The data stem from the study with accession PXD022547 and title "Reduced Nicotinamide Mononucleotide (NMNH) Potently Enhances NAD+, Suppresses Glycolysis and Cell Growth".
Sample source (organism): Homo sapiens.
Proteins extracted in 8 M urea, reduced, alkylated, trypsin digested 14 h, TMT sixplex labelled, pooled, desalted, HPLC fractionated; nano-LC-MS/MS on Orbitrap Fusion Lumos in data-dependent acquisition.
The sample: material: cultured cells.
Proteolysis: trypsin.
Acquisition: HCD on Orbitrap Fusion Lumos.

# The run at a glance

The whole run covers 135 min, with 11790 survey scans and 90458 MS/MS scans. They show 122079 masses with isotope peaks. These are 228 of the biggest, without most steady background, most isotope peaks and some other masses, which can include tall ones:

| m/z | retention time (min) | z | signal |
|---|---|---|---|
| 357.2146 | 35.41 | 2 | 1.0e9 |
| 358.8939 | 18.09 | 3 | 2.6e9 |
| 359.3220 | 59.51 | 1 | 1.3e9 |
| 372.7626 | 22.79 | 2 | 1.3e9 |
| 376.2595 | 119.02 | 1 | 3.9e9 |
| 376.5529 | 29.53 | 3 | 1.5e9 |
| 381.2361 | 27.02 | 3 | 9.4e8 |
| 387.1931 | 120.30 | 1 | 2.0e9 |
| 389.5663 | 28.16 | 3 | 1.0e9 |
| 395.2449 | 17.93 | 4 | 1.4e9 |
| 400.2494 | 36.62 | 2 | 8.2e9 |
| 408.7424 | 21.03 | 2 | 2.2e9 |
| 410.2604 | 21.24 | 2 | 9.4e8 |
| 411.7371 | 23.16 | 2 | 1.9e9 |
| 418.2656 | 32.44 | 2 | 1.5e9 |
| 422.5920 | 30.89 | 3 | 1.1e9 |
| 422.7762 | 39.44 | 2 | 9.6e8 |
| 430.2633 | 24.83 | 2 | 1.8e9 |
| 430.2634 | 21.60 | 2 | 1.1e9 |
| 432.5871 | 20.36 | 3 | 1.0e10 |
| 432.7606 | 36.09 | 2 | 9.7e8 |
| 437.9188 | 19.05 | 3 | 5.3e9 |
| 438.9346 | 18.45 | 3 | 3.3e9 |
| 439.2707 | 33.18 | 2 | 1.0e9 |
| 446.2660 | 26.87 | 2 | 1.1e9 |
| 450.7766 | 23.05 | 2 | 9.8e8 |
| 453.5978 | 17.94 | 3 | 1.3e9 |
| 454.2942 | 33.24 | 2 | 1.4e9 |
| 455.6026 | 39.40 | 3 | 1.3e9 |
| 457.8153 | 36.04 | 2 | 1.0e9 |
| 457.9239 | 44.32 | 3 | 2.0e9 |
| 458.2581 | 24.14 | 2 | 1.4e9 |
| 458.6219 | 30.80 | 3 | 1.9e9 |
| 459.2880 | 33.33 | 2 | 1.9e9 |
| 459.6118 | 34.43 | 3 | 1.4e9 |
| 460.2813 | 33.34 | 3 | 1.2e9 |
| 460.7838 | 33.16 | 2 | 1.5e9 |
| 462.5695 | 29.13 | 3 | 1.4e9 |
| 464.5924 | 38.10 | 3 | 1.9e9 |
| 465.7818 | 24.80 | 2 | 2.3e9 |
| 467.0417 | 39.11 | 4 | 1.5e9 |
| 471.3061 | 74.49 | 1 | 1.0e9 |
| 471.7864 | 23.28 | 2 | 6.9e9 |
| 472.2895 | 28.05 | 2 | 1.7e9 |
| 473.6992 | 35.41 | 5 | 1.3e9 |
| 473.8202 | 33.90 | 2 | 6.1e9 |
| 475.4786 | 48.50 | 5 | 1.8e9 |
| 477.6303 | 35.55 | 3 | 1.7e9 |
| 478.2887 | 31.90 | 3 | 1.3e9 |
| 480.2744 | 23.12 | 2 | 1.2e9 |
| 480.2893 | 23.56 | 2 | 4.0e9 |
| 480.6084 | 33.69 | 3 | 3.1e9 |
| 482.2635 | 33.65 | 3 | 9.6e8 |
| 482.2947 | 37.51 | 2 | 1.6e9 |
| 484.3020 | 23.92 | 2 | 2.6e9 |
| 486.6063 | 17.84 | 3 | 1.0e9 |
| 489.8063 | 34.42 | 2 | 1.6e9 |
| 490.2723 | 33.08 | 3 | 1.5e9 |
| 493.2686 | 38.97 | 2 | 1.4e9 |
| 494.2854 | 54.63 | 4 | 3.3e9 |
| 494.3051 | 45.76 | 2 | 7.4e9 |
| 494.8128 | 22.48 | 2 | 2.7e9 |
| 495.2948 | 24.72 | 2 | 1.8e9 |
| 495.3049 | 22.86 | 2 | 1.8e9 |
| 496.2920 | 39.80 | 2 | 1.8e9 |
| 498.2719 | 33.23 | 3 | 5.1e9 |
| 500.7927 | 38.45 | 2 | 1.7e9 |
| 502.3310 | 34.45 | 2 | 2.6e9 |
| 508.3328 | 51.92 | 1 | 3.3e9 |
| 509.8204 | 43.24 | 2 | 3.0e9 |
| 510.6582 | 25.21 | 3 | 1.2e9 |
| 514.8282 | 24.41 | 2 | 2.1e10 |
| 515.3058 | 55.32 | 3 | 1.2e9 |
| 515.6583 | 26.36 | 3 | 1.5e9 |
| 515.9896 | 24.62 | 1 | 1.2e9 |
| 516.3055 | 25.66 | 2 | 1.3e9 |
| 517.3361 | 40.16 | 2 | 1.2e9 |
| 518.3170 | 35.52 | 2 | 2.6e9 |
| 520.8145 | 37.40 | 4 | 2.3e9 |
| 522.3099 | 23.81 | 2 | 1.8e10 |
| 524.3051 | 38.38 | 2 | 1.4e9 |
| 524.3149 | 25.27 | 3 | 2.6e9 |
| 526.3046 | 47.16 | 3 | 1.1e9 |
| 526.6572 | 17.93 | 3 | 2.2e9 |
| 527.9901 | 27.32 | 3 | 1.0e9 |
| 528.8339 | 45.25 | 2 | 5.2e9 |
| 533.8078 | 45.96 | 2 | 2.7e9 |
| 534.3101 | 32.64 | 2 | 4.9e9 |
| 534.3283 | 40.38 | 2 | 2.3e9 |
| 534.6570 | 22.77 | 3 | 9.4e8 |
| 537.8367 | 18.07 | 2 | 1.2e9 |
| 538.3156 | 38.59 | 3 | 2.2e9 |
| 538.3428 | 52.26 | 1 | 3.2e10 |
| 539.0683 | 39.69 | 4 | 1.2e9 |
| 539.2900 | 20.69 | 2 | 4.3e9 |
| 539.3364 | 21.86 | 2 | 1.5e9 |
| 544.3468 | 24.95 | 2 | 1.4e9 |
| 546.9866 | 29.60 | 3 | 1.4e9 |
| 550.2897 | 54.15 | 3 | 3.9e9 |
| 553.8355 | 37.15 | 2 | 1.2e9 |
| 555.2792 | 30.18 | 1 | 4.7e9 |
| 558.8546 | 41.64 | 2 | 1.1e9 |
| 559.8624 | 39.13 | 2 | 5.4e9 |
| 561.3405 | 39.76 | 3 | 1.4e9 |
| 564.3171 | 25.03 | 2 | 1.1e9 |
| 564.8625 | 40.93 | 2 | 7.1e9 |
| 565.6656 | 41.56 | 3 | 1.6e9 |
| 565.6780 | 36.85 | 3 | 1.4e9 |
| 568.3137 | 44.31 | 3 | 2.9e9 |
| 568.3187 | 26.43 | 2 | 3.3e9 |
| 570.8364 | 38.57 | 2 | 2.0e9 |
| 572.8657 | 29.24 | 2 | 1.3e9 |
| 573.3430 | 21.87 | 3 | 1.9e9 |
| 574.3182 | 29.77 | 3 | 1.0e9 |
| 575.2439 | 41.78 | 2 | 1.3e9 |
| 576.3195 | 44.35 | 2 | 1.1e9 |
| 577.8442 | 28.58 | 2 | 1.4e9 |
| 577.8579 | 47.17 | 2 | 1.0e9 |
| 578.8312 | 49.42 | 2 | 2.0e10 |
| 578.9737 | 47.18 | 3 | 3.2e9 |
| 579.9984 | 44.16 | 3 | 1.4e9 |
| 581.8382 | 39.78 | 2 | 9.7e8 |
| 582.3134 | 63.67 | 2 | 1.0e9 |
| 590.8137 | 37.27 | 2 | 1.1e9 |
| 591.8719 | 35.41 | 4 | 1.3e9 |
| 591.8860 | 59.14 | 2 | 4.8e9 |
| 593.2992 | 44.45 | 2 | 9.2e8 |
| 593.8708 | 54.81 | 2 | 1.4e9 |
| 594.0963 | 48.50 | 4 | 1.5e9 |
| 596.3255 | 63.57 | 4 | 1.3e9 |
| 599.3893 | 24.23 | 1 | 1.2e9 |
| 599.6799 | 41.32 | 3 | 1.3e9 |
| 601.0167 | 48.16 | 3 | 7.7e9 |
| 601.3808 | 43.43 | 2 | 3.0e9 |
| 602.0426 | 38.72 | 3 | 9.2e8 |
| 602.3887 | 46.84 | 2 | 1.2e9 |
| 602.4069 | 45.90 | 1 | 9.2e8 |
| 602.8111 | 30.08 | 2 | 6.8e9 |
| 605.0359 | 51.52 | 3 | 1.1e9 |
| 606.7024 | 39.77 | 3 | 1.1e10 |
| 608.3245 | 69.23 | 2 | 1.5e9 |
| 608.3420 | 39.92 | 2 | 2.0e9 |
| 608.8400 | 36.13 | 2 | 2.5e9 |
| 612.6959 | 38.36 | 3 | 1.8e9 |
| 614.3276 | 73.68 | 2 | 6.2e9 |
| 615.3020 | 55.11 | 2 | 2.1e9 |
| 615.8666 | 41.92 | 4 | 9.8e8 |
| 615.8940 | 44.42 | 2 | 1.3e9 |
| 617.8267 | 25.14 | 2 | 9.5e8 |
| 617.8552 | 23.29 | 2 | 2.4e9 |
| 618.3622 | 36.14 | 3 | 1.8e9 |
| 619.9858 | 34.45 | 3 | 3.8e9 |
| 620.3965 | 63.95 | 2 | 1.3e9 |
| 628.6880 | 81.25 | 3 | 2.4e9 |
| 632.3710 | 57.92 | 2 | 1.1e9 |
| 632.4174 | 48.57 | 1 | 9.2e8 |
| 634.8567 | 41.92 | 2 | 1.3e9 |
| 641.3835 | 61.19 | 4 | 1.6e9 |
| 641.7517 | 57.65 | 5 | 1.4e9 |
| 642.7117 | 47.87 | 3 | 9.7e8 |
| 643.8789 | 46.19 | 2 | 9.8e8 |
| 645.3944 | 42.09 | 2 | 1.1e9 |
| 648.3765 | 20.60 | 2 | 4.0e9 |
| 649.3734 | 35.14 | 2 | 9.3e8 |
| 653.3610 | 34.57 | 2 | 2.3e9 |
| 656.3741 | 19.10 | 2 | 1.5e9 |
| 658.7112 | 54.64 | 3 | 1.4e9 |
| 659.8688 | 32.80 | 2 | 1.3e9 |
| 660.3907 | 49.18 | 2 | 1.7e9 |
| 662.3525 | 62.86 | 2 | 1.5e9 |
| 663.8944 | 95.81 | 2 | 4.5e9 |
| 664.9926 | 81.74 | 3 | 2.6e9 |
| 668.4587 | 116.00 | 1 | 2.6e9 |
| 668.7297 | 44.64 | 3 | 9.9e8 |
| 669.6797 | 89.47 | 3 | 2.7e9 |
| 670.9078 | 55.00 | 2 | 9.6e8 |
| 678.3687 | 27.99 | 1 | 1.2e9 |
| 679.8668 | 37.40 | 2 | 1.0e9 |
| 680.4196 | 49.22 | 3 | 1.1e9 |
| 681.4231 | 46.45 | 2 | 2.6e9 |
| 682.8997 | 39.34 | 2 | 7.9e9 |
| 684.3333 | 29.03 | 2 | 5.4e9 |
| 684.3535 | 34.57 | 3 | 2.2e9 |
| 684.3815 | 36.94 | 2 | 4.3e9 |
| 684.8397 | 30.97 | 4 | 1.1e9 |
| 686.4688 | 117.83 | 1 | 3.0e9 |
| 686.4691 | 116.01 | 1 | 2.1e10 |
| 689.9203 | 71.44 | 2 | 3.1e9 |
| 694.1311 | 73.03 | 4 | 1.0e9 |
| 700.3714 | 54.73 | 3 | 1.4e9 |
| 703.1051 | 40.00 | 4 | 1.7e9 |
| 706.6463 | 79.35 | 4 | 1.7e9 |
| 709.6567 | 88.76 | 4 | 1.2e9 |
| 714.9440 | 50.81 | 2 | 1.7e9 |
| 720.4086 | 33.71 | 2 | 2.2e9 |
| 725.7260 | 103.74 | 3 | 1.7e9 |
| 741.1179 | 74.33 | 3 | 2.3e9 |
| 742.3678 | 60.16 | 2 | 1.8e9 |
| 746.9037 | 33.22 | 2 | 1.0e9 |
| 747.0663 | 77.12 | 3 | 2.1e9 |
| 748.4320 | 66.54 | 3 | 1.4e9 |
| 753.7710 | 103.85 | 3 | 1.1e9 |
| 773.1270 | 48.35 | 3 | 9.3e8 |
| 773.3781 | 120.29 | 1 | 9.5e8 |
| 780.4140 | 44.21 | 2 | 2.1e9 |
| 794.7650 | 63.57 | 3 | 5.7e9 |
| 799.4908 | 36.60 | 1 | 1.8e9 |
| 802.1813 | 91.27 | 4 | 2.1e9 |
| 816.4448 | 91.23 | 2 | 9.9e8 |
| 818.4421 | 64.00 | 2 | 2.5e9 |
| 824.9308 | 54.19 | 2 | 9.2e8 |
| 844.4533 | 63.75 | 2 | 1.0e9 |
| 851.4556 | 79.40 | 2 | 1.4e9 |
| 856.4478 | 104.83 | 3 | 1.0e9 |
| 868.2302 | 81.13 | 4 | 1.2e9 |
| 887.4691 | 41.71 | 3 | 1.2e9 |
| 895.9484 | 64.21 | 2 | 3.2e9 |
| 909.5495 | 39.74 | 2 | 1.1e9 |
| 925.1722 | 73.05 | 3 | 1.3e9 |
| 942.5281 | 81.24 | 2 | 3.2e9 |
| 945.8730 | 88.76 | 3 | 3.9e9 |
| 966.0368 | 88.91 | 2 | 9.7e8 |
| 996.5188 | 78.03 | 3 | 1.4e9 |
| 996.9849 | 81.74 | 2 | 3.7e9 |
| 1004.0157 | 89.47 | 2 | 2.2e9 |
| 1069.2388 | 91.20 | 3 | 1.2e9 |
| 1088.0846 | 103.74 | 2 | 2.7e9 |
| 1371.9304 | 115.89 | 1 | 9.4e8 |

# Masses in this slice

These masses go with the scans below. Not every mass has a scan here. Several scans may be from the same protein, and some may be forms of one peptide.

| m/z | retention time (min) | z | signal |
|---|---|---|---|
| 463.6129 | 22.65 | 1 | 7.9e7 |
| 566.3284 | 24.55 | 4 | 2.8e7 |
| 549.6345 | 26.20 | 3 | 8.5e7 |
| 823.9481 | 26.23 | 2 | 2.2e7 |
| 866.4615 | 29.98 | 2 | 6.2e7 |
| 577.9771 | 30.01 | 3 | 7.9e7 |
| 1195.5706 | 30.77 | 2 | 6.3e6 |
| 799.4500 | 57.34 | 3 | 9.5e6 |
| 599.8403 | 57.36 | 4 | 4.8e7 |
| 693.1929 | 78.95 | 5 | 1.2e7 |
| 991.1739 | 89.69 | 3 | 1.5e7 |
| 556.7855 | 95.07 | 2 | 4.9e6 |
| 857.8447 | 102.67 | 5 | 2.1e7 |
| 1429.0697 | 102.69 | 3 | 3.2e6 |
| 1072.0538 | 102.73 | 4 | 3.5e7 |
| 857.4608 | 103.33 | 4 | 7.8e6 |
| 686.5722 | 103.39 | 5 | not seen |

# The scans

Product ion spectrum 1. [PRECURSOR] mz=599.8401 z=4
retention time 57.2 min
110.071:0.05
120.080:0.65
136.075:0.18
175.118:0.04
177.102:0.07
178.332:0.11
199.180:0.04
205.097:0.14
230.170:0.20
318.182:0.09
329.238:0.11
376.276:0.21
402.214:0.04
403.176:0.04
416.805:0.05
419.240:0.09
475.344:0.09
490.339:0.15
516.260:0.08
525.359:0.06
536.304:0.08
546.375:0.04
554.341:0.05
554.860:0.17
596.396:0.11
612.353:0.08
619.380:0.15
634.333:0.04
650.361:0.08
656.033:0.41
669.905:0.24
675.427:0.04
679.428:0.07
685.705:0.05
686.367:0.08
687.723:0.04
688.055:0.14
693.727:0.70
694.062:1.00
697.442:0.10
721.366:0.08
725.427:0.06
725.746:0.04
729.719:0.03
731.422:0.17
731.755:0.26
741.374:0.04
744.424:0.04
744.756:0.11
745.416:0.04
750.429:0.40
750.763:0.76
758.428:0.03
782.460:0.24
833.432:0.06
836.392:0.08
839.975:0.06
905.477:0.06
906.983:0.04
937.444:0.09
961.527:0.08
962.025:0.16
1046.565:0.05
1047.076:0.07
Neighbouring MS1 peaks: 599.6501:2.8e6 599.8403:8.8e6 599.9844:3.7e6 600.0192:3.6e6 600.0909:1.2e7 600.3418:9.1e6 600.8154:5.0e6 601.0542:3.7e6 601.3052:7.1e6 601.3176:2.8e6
Possible sequences:
#1 FGIIMRDPQTEEFK[+229.1629]VK[+229.1629] | confident
What each peak is: 694.062 -> y13+++ iso1, 750.763 -> y15+++ iso1, 693.727 -> y13+++, 120.080 -> immonium F, 656.033 -> y12+++, 750.429 -> y15+++, 731.755 -> y14+++ iso1, 782.460 -> y9++, 669.905 -> y7++, 376.276 -> y1+, 230.170 -> tag ion, 554.860 -> y5++, 731.422 -> y14+++, 490.339 -> y4++, 619.380 -> y6++, 205.097 -> b2+, 318.182 -> b3+, 475.344 -> y2+, 612.353 -> y11+++, 516.260 -> int. IMRD, 177.102 -> a2+, 833.432 -> b7+, 725.427 -> y8-NH3++, 839.975 -> y10++, 416.805 -> y3++, 403.176 -> int. MRD

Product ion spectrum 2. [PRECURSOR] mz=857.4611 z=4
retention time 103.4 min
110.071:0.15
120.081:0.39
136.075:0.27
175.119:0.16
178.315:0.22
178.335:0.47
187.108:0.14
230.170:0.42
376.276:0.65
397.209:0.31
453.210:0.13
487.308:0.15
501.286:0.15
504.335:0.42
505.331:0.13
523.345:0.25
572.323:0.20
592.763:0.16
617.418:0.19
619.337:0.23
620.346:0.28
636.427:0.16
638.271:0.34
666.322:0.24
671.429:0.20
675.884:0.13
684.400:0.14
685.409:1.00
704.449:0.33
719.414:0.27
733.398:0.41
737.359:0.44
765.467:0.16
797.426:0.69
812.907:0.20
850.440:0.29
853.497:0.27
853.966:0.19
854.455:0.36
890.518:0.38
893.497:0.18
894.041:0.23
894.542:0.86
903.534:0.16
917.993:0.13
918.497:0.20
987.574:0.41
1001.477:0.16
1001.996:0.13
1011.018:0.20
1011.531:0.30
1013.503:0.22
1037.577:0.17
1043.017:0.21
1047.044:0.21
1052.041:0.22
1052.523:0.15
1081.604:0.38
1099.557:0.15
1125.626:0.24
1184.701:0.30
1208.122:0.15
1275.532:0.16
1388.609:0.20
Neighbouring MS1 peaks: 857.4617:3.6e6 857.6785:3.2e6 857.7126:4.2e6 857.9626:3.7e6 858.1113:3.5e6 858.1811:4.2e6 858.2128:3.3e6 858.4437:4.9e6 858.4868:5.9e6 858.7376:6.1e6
Possible sequences:
#1 [+229.1629]-SGLAIVSQHDLDQLQADAINAFGESLQK[+229.1629] | confident
What each peak is: 797.426 -> b13++, 376.276 -> y1+, 504.335 -> y2+, 230.170 -> tag ion, 733.398 -> b12++, 120.081 -> immonium F, 890.518 -> y6+, 704.449 -> y4+, 619.337 -> b10++, 671.429 -> b5+, 918.497 -> b15++ iso1, 1011.018 -> b17++, 853.966 -> b14++, 617.418 -> y3+, 1037.577 -> y7+, 110.071 -> immonium H, 487.308 -> b3+, 917.993 -> b15++, 675.884 -> b11++

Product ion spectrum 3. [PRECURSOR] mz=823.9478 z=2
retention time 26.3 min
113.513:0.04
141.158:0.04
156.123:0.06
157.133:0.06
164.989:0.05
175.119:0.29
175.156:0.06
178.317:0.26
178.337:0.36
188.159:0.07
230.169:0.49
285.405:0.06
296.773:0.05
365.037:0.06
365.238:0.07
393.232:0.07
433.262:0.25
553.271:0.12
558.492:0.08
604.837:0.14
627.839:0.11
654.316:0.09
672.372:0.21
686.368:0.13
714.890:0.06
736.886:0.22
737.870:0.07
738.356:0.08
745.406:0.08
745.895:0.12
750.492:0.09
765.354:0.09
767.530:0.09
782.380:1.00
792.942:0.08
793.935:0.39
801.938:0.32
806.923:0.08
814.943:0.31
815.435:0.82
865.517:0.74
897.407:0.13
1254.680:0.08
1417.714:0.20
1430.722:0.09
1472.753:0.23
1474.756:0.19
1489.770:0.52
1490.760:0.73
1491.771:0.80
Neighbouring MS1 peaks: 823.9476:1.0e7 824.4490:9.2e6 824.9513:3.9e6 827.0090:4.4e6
Possible sequences:
#1 [+229.1629]-YK[+229.1629]DQTGGYTR | confident
What each peak is: 782.380 -> y7+, 815.435 -> precursor-NH3++, 865.517 -> b3+, 230.169 -> tag ion, 814.943 -> precursor-H2O++, 175.119 -> y1+, 1472.753 -> b9+, 736.886 -> b9++, 604.837 -> b7++, 686.368 -> b8++, 897.407 -> y8+, 553.271 -> y5+, 627.839 -> y9++, 750.492 -> b2+, 654.316 -> y6+, 765.354 -> y7-NH3+, 1254.680 -> y9+, 393.232 -> b1+, 365.238 -> a1+

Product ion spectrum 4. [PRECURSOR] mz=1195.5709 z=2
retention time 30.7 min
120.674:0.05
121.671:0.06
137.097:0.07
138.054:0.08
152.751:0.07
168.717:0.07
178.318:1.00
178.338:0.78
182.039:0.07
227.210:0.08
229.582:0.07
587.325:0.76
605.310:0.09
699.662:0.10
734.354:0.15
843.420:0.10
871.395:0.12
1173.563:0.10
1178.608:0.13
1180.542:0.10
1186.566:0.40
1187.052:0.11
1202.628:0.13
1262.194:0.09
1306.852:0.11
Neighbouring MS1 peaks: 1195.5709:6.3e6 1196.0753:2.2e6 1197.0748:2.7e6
Possible sequences:
#1 [+229.1629]-SSGGSEHSTEGSVSLGDGQLNR | tentative
What each peak is: 587.325 -> y5+, 1186.566 -> precursor-H2O++, 734.354 -> b6+, 1202.628 -> y12+, 1187.052 -> precursor-NH3++, 605.310 -> b5+

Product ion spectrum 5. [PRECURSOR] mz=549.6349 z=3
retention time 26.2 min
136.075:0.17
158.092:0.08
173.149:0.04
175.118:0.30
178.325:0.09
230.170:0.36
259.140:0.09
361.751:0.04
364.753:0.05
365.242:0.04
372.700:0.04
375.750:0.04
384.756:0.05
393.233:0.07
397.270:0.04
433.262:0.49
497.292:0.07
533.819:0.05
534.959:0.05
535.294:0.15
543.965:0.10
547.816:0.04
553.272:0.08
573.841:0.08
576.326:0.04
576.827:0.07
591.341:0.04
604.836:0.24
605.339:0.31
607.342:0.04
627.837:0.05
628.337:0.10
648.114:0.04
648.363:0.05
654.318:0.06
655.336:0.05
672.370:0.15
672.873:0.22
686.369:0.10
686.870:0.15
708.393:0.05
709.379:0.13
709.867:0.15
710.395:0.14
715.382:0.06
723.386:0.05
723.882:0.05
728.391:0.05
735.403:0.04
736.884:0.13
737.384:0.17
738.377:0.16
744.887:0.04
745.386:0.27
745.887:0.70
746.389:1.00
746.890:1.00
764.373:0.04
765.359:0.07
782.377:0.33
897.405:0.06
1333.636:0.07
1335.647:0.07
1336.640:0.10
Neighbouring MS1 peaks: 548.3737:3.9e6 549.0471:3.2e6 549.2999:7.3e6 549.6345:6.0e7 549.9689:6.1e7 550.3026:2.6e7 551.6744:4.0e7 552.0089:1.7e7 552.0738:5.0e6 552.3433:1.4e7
The same neutral mass as scan 3, in a different charge state and at about the same time. Recurring here: scan 3's b7++, b8++, y1+, y5+, y6+, y7+, y8+ and y9++.
Possible sequences:
#1 [+229.1629]-YK[+229.1629]DQTGGYTR | confident
What each peak is: 433.262 -> b3++, 230.170 -> tag ion, 782.377 -> y7+, 605.339 -> b7++ iso1, 175.118 -> y1+, 604.836 -> b7++, 136.075 -> immonium Y, 686.870 -> b8++ iso1, 686.369 -> b8++, 259.140 -> y2-NH3+, 553.272 -> y5+, 158.092 -> y1-NH3+, 393.233 -> b1+, 497.292 -> b4++, 654.318 -> y6+, 897.405 -> y8+, 627.837 -> y9++, 547.816 -> b5++, 365.242 -> a1+, 375.750 -> b2++, 764.373 -> y7-H2O+, 576.326 -> b6++

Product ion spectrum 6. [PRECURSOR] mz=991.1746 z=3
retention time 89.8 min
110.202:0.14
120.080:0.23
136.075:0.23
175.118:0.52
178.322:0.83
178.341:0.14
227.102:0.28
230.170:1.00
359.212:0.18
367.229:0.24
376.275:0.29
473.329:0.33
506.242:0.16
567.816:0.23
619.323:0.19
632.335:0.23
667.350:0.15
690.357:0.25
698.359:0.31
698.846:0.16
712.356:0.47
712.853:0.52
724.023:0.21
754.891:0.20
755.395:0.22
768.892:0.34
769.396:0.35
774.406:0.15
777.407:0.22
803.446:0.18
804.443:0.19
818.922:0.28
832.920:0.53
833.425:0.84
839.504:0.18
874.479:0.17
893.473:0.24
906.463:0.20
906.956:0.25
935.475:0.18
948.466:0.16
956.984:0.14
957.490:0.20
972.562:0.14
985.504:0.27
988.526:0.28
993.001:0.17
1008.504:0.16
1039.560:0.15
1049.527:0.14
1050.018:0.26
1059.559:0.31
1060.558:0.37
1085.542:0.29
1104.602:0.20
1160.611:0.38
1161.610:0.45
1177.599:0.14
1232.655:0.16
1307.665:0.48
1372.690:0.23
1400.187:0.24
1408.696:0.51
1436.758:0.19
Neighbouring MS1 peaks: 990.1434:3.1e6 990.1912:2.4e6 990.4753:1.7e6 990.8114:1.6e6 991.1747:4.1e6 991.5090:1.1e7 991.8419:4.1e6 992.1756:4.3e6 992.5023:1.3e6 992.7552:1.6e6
Possible sequences:
#1 [+229.1629]-EGMTK[+229.1629]EEC[+57.0215]LQFTANALALAMER | confident
What each peak is: 230.170 -> tag ion, 833.425 -> b10++ iso1, 832.920 -> b10++, 712.853 -> b8++ iso1, 175.118 -> y1+, 1307.665 -> y12+, 712.356 -> b8++, 1161.610 -> y11+ iso1, 1160.611 -> y11+, 1060.558 -> y10+ iso1, 769.396 -> b9++ iso1, 768.892 -> b9++, 1059.559 -> y10+, 988.526 -> y9+, 985.504 -> precursor-NH3+++, 690.357 -> y6+, 632.335 -> b7++, 120.080 -> immonium F, 567.816 -> b6++, 906.463 -> b11++, 957.490 -> b12++ iso1, 619.323 -> y5+, 803.446 -> y7+, 359.212 -> b1+, 874.479 -> y8+, 948.466 -> b12-NH3++, 506.242 -> y4+, 1049.527 -> b14++, 956.984 -> b12++

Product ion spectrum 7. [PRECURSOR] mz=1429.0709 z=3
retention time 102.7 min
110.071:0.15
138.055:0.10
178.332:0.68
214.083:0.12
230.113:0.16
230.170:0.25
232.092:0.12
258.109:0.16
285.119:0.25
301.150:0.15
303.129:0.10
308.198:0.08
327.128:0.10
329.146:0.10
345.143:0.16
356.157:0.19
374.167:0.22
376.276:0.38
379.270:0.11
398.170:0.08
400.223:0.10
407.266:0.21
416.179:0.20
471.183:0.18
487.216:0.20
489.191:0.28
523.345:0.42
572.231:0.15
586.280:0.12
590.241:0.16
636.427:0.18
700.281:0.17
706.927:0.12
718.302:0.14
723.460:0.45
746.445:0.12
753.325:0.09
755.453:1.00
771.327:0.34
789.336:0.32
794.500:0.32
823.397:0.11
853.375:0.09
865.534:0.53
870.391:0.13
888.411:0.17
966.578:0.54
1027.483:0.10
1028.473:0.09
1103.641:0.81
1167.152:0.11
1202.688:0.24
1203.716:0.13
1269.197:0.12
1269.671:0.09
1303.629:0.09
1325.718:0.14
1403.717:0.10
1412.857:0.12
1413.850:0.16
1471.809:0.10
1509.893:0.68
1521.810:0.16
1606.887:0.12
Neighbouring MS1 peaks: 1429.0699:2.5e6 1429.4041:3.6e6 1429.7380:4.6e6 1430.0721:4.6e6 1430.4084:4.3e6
Possible sequences:
#1 SGSAADTQAVADAVTYQLGFHSIELNEPPLVHTAASLFK[+229.1629] | confident
What each peak is: 755.453 -> y12++, 1103.641 -> y8+, 1509.893 -> y12+, 966.578 -> y7+, 865.534 -> y6+, 723.460 -> y4+, 523.345 -> y2+, 376.276 -> y1+, 771.327 -> b9-H2O+, 794.500 -> y5+, 789.336 -> b9+, 489.191 -> b6+, 285.119 -> b4-H2O+, 230.170 -> tag ion, 374.167 -> b5+, 407.266 -> int. PPLV, 416.179 -> int. ADTQ, 356.157 -> b5-H2O+, 636.427 -> y3+, 471.183 -> b6-H2O+, 700.281 -> b8-H2O+, 888.411 -> b10+, 590.241 -> b7+, 230.113 -> int. TQ, 1413.850 -> y11+ iso1, 258.109 -> int. AAD, 345.143 -> int. DTQ, 301.150 -> int. TQA, 110.071 -> immonium H, 572.231 -> b7-H2O+, 718.302 -> b8+, 870.391 -> b10-H2O+, 746.445 -> y12-H2O++, 1412.857 -> y11+, 706.927 -> y11++, 214.083 -> b3-H2O+, 232.092 -> b3+, 327.128 -> int. DTQ-H2O, 303.129 -> b4+, 308.198 -> int. PPL

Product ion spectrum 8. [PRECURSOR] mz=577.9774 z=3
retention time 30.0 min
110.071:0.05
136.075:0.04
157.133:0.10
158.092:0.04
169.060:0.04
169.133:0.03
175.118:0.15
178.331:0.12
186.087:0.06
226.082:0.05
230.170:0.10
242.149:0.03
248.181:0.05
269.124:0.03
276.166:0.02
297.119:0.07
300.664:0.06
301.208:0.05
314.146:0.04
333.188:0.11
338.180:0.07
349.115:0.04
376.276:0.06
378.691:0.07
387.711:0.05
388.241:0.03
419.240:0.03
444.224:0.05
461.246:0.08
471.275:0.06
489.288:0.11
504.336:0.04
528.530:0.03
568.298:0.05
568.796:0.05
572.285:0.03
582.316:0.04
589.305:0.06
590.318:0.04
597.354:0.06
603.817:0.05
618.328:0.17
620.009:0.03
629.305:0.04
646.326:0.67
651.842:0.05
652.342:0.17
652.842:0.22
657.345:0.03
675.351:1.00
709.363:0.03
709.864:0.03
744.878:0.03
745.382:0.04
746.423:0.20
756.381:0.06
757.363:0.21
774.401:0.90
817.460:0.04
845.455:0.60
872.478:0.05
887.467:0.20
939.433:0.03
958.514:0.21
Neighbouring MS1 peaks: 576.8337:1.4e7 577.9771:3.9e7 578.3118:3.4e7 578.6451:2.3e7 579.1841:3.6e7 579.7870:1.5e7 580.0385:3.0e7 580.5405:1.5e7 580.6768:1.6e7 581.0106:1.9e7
Possible sequences:
#1 [+229.1629]-ASTEGVAIQGQQGTR | confident
What each peak is: 675.351 -> b5+, 646.326 -> y6+, 845.455 -> b7+, 958.514 -> y9+, 757.363 -> y7-NH3+, 887.467 -> y8+, 618.328 -> b4+, 175.118 -> y1+, 489.288 -> b3+, 333.188 -> y3+, 230.170 -> tag ion, 461.246 -> y4+, 378.691 -> y7-H2O++, 186.087 -> int. QG, 589.305 -> y5+, 756.381 -> y7-H2O+, 471.275 -> b3-H2O+, 301.208 -> b1+, 444.224 -> y4-NH3+, 158.092 -> y1-NH3+, 629.305 -> y6-NH3+, 817.460 -> a7+, 314.146 -> int. QGQ, 242.149 -> int. IQ, 657.345 -> b5-H2O+, 388.241 -> b2+, 572.285 -> y5-NH3+, 276.166 -> y2+

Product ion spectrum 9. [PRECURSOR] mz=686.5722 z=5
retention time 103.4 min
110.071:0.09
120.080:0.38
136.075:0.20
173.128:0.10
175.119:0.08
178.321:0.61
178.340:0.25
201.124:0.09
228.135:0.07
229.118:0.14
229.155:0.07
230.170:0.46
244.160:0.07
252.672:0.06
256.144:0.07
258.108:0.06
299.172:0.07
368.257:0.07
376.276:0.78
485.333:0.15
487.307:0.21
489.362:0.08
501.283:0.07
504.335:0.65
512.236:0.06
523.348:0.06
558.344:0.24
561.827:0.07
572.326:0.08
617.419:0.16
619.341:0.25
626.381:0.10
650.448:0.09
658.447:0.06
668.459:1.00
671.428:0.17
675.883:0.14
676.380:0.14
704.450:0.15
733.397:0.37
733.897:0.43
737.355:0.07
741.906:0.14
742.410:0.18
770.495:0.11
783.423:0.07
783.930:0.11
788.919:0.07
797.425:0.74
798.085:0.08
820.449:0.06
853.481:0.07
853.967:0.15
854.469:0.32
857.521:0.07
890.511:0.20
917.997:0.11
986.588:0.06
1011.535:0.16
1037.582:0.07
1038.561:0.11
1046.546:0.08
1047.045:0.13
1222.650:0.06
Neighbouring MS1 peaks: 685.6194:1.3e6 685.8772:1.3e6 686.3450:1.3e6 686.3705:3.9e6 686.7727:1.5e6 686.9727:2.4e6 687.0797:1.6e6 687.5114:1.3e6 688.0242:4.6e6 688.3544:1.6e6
Possible sequences:
#1 [+229.1629]-SGLAIVSQHDLDQLQADAINAFGESLQK[+229.1629] at M+2 | confident
What each peak is: 376.276 -> y1+, 797.425 -> b13++, 504.335 -> y2+, 230.170 -> tag ion, 733.897 -> b12++ iso1, 120.080 -> immonium F, 733.397 -> b12++, 854.469 -> b14++ iso1, 619.341 -> b10++, 558.344 -> b4+, 487.307 -> b3+, 890.511 -> y6+, 671.428 -> b5+, 617.419 -> y3+, 853.967 -> b14++, 704.450 -> y4+, 676.380 -> b11++ iso1, 229.118 -> int. DL, 675.883 -> b11++, 1047.045 -> b18++ iso1, 770.495 -> b6+, 917.997 -> b15++, 173.128 -> int. SL-CO, 110.071 -> immonium H, 201.124 -> int. SL, 1046.546 -> b18++, 1037.582 -> y7+, 857.521 -> b7+, 788.919 -> b13-NH3++, 561.827 -> b9++, 228.135 -> int. IN, 244.160 -> y2-NH3++, 299.172 -> int. AIN, 252.672 -> y2++, 258.108 -> int. ADA

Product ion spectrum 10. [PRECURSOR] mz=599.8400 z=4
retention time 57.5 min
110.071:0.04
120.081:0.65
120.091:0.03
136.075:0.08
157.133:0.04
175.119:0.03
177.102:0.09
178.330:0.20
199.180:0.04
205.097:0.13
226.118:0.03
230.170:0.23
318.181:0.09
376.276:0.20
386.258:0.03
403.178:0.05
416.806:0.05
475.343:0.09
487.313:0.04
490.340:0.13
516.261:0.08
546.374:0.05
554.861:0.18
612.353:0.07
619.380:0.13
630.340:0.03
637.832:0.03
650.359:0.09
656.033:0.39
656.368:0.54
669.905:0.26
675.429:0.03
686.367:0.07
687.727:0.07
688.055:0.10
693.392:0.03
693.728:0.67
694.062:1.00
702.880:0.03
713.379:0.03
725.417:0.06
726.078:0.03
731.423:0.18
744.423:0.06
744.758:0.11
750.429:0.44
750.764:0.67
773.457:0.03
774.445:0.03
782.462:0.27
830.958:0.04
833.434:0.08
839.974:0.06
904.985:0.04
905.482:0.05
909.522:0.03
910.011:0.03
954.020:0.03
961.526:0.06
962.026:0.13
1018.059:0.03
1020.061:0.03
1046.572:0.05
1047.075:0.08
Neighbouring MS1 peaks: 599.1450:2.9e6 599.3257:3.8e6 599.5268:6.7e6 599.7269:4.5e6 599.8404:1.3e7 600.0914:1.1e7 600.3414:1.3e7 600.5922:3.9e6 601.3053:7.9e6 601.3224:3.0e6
The same precursor as scan 1 and at about the same time. Recurring here: scan 1's y7++, y9++, y10++, y11+++, y12+++, y13+++, y14+++ and y15+++.
Possible sequences:
#1 FGIIMRDPQTEEFK[+229.1629]VK[+229.1629] | confident
What each peak is: 694.062 -> y13+++ iso1, 693.728 -> y13+++, 750.764 -> y15+++ iso1, 120.081 -> immonium F, 656.368 -> y12+++ iso1, 750.429 -> y15+++, 656.033 -> y12+++, 782.462 -> y9++, 669.905 -> y7++, 230.170 -> tag ion, 376.276 -> y1+, 731.423 -> y14+++, 554.861 -> y5++, 490.340 -> y4++, 619.380 -> y6++, 205.097 -> b2+, 177.102 -> a2+, 475.343 -> y2+, 318.181 -> b3+, 516.261 -> int. IMRD, 833.434 -> b7+, 612.353 -> y11+++, 839.974 -> y10++, 725.417 -> y8-NH3++, 416.806 -> y3++, 403.178 -> int. MRD, 773.457 -> y9-H2O++, 226.118 -> int. PQ

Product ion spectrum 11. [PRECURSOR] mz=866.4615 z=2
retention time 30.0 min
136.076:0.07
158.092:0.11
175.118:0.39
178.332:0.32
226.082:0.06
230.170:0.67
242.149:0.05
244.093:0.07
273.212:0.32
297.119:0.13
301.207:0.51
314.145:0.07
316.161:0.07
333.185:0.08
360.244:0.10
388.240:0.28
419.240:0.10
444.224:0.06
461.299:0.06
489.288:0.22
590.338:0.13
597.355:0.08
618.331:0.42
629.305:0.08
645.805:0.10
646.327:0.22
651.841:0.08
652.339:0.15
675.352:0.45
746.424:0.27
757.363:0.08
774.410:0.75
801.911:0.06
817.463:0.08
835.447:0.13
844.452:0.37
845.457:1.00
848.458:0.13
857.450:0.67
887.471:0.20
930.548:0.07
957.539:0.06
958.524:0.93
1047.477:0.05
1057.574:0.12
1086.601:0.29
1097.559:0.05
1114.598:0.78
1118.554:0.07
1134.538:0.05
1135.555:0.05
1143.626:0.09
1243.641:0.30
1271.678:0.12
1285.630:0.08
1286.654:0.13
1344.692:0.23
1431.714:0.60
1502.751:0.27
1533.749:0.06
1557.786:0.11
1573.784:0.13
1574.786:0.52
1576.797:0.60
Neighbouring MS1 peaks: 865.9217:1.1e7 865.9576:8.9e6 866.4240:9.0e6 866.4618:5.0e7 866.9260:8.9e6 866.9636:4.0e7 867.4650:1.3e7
The same neutral mass as scan 8, at another charge and at about the same time. Shared peaks include scan 8's b3+, b4+, b5+, b7+, y1+, y3+, y6+ and y8+.
Possible sequences:
#1 [+229.1629]-ASTEGVAIQGQQGTR | confident
What each peak is: 845.457 -> b7+, 1114.598 -> y11+, 857.450 -> precursor-H2O++, 230.170 -> tag ion, 1431.714 -> y14+, 301.207 -> b1+, 675.352 -> b5+, 618.331 -> b4+, 175.118 -> y1+, 273.212 -> a1+, 1243.641 -> y12+, 1086.601 -> b9+, 388.240 -> b2+, 1344.692 -> y13+, 646.327 -> y6+, 489.288 -> b3+, 887.471 -> y8+, 590.338 -> a4+, 1057.574 -> y10+, 1271.678 -> b11+, 158.092 -> y1-NH3+, 360.244 -> a2+, 1143.626 -> b10+, 333.185 -> y3+, 757.363 -> y7-NH3+, 629.305 -> y6-NH3+, 817.463 -> a7+, 316.161 -> y3-NH3+, 314.145 -> int. QGQ, 444.224 -> y4-NH3+, 242.149 -> int. IQ

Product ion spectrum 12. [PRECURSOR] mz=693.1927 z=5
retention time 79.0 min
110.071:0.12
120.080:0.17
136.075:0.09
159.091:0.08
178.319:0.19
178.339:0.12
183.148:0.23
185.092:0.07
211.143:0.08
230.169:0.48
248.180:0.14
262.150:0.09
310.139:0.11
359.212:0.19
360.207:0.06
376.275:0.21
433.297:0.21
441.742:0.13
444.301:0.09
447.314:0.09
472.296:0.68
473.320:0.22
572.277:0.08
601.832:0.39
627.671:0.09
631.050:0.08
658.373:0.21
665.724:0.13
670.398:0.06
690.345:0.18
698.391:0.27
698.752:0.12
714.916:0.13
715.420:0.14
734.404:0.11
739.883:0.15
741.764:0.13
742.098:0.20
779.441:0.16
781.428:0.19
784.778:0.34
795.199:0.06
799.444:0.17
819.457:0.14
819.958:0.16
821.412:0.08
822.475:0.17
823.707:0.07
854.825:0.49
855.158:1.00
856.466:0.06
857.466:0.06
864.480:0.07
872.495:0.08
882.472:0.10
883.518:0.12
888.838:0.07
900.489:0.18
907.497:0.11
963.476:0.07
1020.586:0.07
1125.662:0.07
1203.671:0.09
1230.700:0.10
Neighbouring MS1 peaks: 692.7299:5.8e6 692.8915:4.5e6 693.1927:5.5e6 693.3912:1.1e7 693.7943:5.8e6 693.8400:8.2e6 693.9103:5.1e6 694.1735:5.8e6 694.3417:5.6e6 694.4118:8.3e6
Possible sequences:
#1 [+229.1629]-EIPETTPIEEVK[+229.1629]GLFK[+229.1629]SENC[+57.0215]PK[+229.1629] | confident
What each peak is: 855.158 -> y16+++ iso1, 472.296 -> b2+, 854.825 -> y16+++, 230.169 -> tag ion, 784.778 -> y14+++, 698.391 -> b4+, 376.275 -> y1+, 742.098 -> y13+++ iso1, 781.428 -> b5-H2O+, 359.212 -> b1+, 900.489 -> b6+, 822.475 -> y15+++, 120.080 -> immonium F, 799.444 -> b5+, 819.958 -> y10++ iso1, 715.420 -> int. EEVK[+229.1629], 819.457 -> y10++, 741.764 -> y13+++, 665.724 -> y11+++, 698.752 -> y12+++, 734.404 -> y8++, 882.472 -> b6-H2O+, 444.301 -> a2+, 872.495 -> a6+, 963.476 -> y6+, 670.398 -> a4+

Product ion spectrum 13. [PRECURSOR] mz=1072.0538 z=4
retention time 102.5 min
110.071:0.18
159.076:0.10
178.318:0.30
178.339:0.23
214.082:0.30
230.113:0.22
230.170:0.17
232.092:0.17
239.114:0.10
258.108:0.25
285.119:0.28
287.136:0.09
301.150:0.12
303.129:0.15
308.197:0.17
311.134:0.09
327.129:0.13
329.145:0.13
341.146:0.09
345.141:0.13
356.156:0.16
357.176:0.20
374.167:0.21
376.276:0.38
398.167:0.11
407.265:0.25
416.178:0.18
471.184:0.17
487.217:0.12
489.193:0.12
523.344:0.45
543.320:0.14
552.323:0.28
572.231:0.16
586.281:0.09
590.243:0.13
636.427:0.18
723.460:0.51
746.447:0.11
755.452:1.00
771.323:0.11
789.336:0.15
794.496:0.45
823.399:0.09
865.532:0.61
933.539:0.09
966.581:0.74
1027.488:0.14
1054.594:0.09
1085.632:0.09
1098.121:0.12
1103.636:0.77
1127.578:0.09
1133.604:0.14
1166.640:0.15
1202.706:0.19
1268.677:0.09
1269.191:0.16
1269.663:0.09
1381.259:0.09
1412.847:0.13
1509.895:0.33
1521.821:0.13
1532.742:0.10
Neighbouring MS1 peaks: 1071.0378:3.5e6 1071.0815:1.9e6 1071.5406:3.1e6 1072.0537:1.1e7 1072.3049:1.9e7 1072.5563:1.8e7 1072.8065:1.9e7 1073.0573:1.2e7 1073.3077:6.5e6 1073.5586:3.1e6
Same neutral mass as scan 7, in a different charge state and at about the same time. Recurring here: scan 7's y4+, y5+, y6+, y7+, y8+, y11+, y12+ and y12++.
Possible sequences:
#1 SGSAADTQAVADAVTYQLGFHSIELNEPPLVHTAASLFK[+229.1629] | confident
What each peak is: 755.452 -> y12++, 1103.636 -> y8+, 966.581 -> y7+, 865.532 -> y6+, 723.460 -> y4+, 523.344 -> y2+, 794.496 -> y5+, 376.276 -> y1+, 1509.895 -> y12+, 214.082 -> b3-H2O+, 552.323 -> y8++, 285.119 -> b4-H2O+, 258.108 -> int. AAD, 407.265 -> int. PPLV, 230.113 -> int. TQ, 374.167 -> b5+, 357.176 -> int. ELN, 1202.706 -> y9+, 110.071 -> immonium H, 416.178 -> int. ADTQ, 636.427 -> y3+, 230.170 -> tag ion, 471.184 -> b6-H2O+, 308.197 -> int. PPL, 232.092 -> b3+, 356.156 -> b5-H2O+, 572.231 -> b7-H2O+, 1166.640 -> y19++, 789.336 -> b9+, 303.129 -> b4+, 543.320 -> y8-H2O++, 1412.847 -> y11+, 590.243 -> b7+, 345.141 -> int. DTQ, 327.129 -> int. DTQ-H2O, 489.193 -> b6+, 1098.121 -> y18++, 301.150 -> int. TQA, 771.323 -> b9-H2O+, 746.447 -> y12-H2O++, 159.076 -> int. SA, 239.114 -> int. HT, 1054.594 -> y17++, 287.136 -> int. GSAA, 1268.677 -> y21++, 933.539 -> y15++, 341.146 -> int. NEP, 1085.632 -> y8-H2O+

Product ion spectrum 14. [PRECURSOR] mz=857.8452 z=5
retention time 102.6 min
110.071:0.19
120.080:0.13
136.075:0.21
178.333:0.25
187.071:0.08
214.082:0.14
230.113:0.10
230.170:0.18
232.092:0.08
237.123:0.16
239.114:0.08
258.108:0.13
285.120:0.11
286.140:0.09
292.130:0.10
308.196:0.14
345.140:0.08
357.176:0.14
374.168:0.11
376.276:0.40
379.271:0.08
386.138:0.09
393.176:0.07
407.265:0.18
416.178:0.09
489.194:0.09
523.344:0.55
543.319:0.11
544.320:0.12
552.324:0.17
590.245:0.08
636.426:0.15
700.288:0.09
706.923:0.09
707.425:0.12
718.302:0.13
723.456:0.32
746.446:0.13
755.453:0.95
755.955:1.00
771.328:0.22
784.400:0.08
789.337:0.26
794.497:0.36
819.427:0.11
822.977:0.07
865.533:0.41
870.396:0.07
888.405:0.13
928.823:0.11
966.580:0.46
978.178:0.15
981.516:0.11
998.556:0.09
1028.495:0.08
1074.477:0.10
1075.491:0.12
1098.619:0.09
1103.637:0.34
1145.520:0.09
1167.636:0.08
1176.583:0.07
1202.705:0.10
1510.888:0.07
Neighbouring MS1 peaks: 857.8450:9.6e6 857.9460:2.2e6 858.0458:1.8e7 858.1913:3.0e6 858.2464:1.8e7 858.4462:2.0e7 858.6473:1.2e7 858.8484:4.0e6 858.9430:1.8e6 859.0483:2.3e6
Same neutral mass as scan 7, in a different charge state and at about the same time. Recurring here: that scan's y3+, y4+, y5+, y6+, y7+, y8+, y11++ and y12++.
Possible sequences:
#1 SGSAADTQAVADAVTYQLGFHSIELNEPPLVHTAASLFK[+229.1629] | confident
What each peak is: 755.955 -> y12++ iso1, 755.453 -> y12++, 523.344 -> y2+, 966.580 -> y7+, 865.533 -> y6+, 376.276 -> y1+, 794.497 -> y5+, 1103.637 -> y8+, 723.456 -> y4+, 789.337 -> b9+, 771.328 -> b9-H2O+, 136.075 -> immonium Y, 110.071 -> immonium H, 407.265 -> int. PPLV, 230.170 -> tag ion, 552.324 -> y8++, 636.426 -> y3+, 308.196 -> int. PPL, 214.082 -> b3-H2O+, 357.176 -> int. ELN, 718.302 -> b8+, 746.446 -> y12-H2O++, 120.080 -> immonium F, 888.405 -> b10+, 258.108 -> int. AAD, 544.320 -> int. PPLVH, 707.425 -> y11++ iso1, 285.120 -> b4-H2O+, 374.168 -> b5+, 543.319 -> y8-H2O++, 1074.477 -> b12+, 1202.705 -> y9+, 292.130 -> int. YQ, 230.113 -> int. TQ, 286.140 -> int. VAD, 1145.520 -> b13+, 700.288 -> b8-H2O+, 416.178 -> int. ADTQ, 706.923 -> y11++, 489.194 -> b6+, 345.140 -> int. DTQ, 239.114 -> int. HT, 590.245 -> b7+, 232.092 -> b3+, 187.071 -> int. AD, 393.176 -> int. TYQ, 870.396 -> b10-H2O+

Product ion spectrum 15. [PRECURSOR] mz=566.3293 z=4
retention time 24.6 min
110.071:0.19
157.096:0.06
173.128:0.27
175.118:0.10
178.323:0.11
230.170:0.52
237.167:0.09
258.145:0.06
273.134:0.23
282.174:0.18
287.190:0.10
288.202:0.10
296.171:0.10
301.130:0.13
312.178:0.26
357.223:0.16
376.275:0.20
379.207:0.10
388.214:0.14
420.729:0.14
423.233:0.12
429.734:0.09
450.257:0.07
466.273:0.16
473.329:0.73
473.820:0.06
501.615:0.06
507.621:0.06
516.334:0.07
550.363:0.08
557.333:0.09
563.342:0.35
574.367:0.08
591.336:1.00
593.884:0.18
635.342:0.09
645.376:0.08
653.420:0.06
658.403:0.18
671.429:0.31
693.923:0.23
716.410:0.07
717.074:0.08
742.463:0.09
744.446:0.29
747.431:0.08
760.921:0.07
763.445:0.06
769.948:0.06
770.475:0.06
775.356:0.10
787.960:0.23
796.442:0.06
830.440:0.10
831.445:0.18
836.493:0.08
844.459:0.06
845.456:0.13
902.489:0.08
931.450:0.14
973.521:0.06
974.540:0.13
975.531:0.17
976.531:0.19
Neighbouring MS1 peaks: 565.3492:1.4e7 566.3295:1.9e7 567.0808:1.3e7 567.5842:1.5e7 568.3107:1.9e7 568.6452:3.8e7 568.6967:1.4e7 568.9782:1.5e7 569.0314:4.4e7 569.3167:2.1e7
Possible sequences:
#1 ISRPHPSTAESK[+229.1629]APTPK[+229.1629] | confident
What each peak is: 591.336 -> b5+, 473.329 -> y2+, 230.170 -> tag ion, 563.342 -> a5+, 671.429 -> y4+, 744.446 -> y10++, 173.128 -> a2+, 787.960 -> y11++, 693.923 -> y9++, 376.275 -> y1+, 110.071 -> immonium H, 658.403 -> y8++, 593.884 -> y7++, 357.223 -> b3+, 388.214 -> b7++, 379.207 -> b7-H2O++, 296.171 -> b5++, 429.734 -> b8-H2O++, 237.167 -> y2++, 742.463 -> y5+, 645.376 -> int. AESK[+229.1629], 836.493 -> y12++, 717.074 -> y16+++, 550.363 -> y6++, 516.334 -> int. SK[+229.1629]A, 760.921 -> b12++, 653.420 -> y4-H2O+, 796.442 -> b13++, 507.621 -> b12+++

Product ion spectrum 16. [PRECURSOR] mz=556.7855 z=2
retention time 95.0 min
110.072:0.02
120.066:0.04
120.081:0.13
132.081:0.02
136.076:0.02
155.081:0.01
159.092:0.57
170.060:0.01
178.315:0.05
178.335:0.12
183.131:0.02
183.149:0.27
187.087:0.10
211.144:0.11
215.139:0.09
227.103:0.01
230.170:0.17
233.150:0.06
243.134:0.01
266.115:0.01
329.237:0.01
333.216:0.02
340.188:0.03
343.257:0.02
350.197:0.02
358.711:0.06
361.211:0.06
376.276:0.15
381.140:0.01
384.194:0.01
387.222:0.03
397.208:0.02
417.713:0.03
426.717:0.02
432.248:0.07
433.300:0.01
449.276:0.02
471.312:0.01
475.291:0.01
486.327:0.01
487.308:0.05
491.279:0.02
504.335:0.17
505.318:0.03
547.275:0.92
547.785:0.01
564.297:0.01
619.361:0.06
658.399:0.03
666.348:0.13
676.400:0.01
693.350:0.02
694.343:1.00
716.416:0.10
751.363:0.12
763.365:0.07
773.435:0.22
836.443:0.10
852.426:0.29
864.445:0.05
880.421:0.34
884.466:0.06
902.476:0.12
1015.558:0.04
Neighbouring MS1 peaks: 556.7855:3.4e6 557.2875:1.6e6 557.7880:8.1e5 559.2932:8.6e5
Possible sequences:
#1 [+229.1629]-MADFWLT | confident
What each peak is: 694.343 -> b4+, 547.275 -> b3+, 159.092 -> immonium W, 880.421 -> b5+, 852.426 -> a5+, 230.170 -> tag ion, 666.348 -> a4+, 120.081 -> immonium F, 215.139 -> y2-H2O+, 432.248 -> b2+, 233.150 -> y2+, 361.211 -> b1+, 120.066 -> y1+, 333.216 -> a1+, 547.785 -> precursor-H2O++

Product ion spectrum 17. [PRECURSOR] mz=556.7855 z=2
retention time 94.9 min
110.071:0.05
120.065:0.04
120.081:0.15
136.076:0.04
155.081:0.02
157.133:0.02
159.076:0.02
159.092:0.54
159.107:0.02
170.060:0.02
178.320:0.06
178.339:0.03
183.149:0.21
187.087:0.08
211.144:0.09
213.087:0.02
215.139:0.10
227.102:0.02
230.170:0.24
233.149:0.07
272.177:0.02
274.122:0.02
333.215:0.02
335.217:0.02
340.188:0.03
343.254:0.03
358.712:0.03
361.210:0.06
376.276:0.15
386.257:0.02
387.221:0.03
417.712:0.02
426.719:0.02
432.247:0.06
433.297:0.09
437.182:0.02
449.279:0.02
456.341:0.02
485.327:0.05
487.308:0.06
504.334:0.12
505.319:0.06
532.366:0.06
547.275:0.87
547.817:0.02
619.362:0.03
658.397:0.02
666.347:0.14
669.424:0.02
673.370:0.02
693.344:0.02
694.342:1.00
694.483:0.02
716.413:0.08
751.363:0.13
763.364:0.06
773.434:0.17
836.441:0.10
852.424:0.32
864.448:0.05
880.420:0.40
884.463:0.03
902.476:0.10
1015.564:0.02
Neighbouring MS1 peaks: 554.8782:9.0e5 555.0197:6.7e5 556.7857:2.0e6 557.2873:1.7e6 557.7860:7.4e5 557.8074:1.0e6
Same precursor as scan 16 and at about the same time. Recurring here: that scan's b1+, b2+, b3+, b4+, b5+, y1+ and y2+.
Possible sequences:
#1 [+229.1629]-MADFWLT | confident
What each peak is: 694.342 -> b4+, 547.275 -> b3+, 159.092 -> immonium W, 880.420 -> b5+, 852.424 -> a5+, 230.170 -> tag ion, 120.081 -> immonium F, 666.347 -> a4+, 215.139 -> y2-H2O+, 233.149 -> y2+, 432.247 -> b2+, 361.210 -> b1+, 120.065 -> y1+, 333.215 -> a1+

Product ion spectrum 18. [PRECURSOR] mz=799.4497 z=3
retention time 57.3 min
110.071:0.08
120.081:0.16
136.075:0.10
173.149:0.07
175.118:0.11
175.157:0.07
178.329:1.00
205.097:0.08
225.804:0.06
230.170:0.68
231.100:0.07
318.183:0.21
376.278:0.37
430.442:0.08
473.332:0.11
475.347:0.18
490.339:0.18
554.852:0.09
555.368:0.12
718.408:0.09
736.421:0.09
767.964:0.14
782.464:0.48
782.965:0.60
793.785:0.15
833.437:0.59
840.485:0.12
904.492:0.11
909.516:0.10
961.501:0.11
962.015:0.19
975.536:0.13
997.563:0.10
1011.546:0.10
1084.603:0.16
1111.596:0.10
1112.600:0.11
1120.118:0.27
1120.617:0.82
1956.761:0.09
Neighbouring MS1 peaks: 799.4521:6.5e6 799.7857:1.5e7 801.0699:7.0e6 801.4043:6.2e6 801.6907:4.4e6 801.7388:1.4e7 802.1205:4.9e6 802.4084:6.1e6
The same neutral mass as scan 10, in a different charge state and at about the same time. The peaks in common include that scan's b2+, b3+, b7+, y1+, y2+, y4++ and y9++.
Possible sequences:
#1 FGIIMRDPQTEEFK[+229.1629]VK[+229.1629] | confident
What each peak is: 230.170 -> tag ion, 782.965 -> y9++ iso1, 833.437 -> b7+, 782.464 -> y9++, 376.278 -> y1+, 318.183 -> b3+, 475.347 -> y2+, 490.339 -> y4++, 120.081 -> immonium F, 793.785 -> precursor-NH3+++, 961.501 -> b14++, 909.516 -> y11-NH3++, 718.408 -> b6+, 205.097 -> b2+

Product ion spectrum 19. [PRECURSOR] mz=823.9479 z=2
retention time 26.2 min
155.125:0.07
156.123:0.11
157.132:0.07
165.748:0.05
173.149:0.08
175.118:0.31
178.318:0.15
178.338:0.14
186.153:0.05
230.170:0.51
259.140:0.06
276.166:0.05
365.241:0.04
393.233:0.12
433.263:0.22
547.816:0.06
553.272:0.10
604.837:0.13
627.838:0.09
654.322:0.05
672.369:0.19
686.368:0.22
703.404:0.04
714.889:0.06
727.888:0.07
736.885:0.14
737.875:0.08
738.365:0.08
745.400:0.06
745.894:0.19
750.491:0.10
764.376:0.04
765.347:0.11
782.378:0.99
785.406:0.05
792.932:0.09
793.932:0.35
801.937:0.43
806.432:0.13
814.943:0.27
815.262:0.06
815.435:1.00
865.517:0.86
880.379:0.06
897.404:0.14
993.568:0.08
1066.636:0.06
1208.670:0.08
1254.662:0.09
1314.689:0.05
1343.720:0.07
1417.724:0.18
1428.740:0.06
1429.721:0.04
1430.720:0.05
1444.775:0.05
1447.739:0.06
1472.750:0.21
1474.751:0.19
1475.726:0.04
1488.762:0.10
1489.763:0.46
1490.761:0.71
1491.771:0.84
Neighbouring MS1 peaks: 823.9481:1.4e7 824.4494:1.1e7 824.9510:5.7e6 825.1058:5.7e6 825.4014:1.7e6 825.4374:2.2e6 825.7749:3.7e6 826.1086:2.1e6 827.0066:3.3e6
The same precursor as scan 3 and at about the same time. Recurring here: that scan's b9++, y1+, y5+, y6+, y7+, y8+, y9+ and y9++.
Possible sequences:
#1 [+229.1629]-YK[+229.1629]DQTGGYTR | confident
What each peak is: 815.435 -> precursor-NH3++, 782.378 -> y7+, 865.517 -> b3+, 230.170 -> tag ion, 175.118 -> y1+, 814.943 -> precursor-H2O++, 686.368 -> b8++, 736.885 -> b9++, 897.404 -> y8+, 604.837 -> b7++, 393.233 -> b1+, 765.347 -> y7-NH3+, 553.272 -> y5+, 750.491 -> b2+, 1254.662 -> y9+, 627.838 -> y9++, 1208.670 -> b7+, 993.568 -> b4+, 727.888 -> b9-H2O++, 880.379 -> y8-NH3+, 259.140 -> y2-NH3+, 547.816 -> b5++, 654.322 -> y6+, 276.166 -> y2+, 365.241 -> a1+

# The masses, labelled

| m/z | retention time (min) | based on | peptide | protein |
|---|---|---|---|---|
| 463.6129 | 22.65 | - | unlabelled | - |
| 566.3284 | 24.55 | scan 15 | ISRPHPSTAESK[+229.1629]APTPK[+229.1629] | LARP4 |
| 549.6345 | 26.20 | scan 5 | [+229.1629]-YK[+229.1629]DQTGGYTR | MRPL17 |
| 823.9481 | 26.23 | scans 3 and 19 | [+229.1629]-YK[+229.1629]DQTGGYTR | MRPL17 |
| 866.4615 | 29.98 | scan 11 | [+229.1629]-ASTEGVAIQGQQGTR | NUP205 |
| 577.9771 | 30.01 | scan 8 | [+229.1629]-ASTEGVAIQGQQGTR | NUP205 |
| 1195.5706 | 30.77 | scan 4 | [+229.1629]-SSGGSEHSTEGSVSLGDGQLNR (uncertain) | LARP4, if the peptide is right |
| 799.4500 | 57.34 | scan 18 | FGIIMRDPQTEEFK[+229.1629]VK[+229.1629] | HTATSF1 |
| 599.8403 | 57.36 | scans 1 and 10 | FGIIMRDPQTEEFK[+229.1629]VK[+229.1629] | HTATSF1 |
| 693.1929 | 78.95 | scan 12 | [+229.1629]-EIPETTPIEEVK[+229.1629]GLFK[+229.1629]SENC[+57.0215]PK[+229.1629] | LARP4 |
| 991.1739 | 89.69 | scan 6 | [+229.1629]-EGMTK[+229.1629]EEC[+57.0215]LQFTANALALAMER | PSMB6 |
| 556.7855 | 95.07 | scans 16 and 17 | [+229.1629]-MADFWLT | MRPL17 |
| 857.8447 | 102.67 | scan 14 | SGSAADTQAVADAVTYQLGFHSIELNEPPLVHTAASLFK[+229.1629] | PSMB6 |
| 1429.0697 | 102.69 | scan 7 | SGSAADTQAVADAVTYQLGFHSIELNEPPLVHTAASLFK[+229.1629] | PSMB6 |
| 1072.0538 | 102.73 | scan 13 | SGSAADTQAVADAVTYQLGFHSIELNEPPLVHTAASLFK[+229.1629] | PSMB6 |
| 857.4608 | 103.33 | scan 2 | [+229.1629]-SGLAIVSQHDLDQLQADAINAFGESLQK[+229.1629] | NUP205 |
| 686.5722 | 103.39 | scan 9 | [+229.1629]-SGLAIVSQHDLDQLQADAINAFGESLQK[+229.1629] at M+2 | NUP205 |

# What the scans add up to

- Scans 2, 8, 9 and 11: 2 peptides of Nuclear pore complex protein Nup205 (NUP205, Q92621). These scans cover residues 70-84 and 1950-1977 of its 2012 residues.
- Scans 3, 5, 16, 17 and 19: 2 peptides of Large ribosomal subunit protein bL17m (MRPL17, Q9NRX2). These scans cover residues 75-81 and 97-106 of its 175 residues.
- Scans 6, 7, 13 and 14: 2 peptides of Proteasome subunit beta type-6 (PSMB6, P28072). These scans cover residues 80-118 and 179-200 of its 239 residues.
- Scans 12 and 15: 2 peptides of La-related protein 4 (LARP4, Q71RC2). These scans cover residues 205-226 and 460-476 of its 724 residues. Scan 4 may belong here too.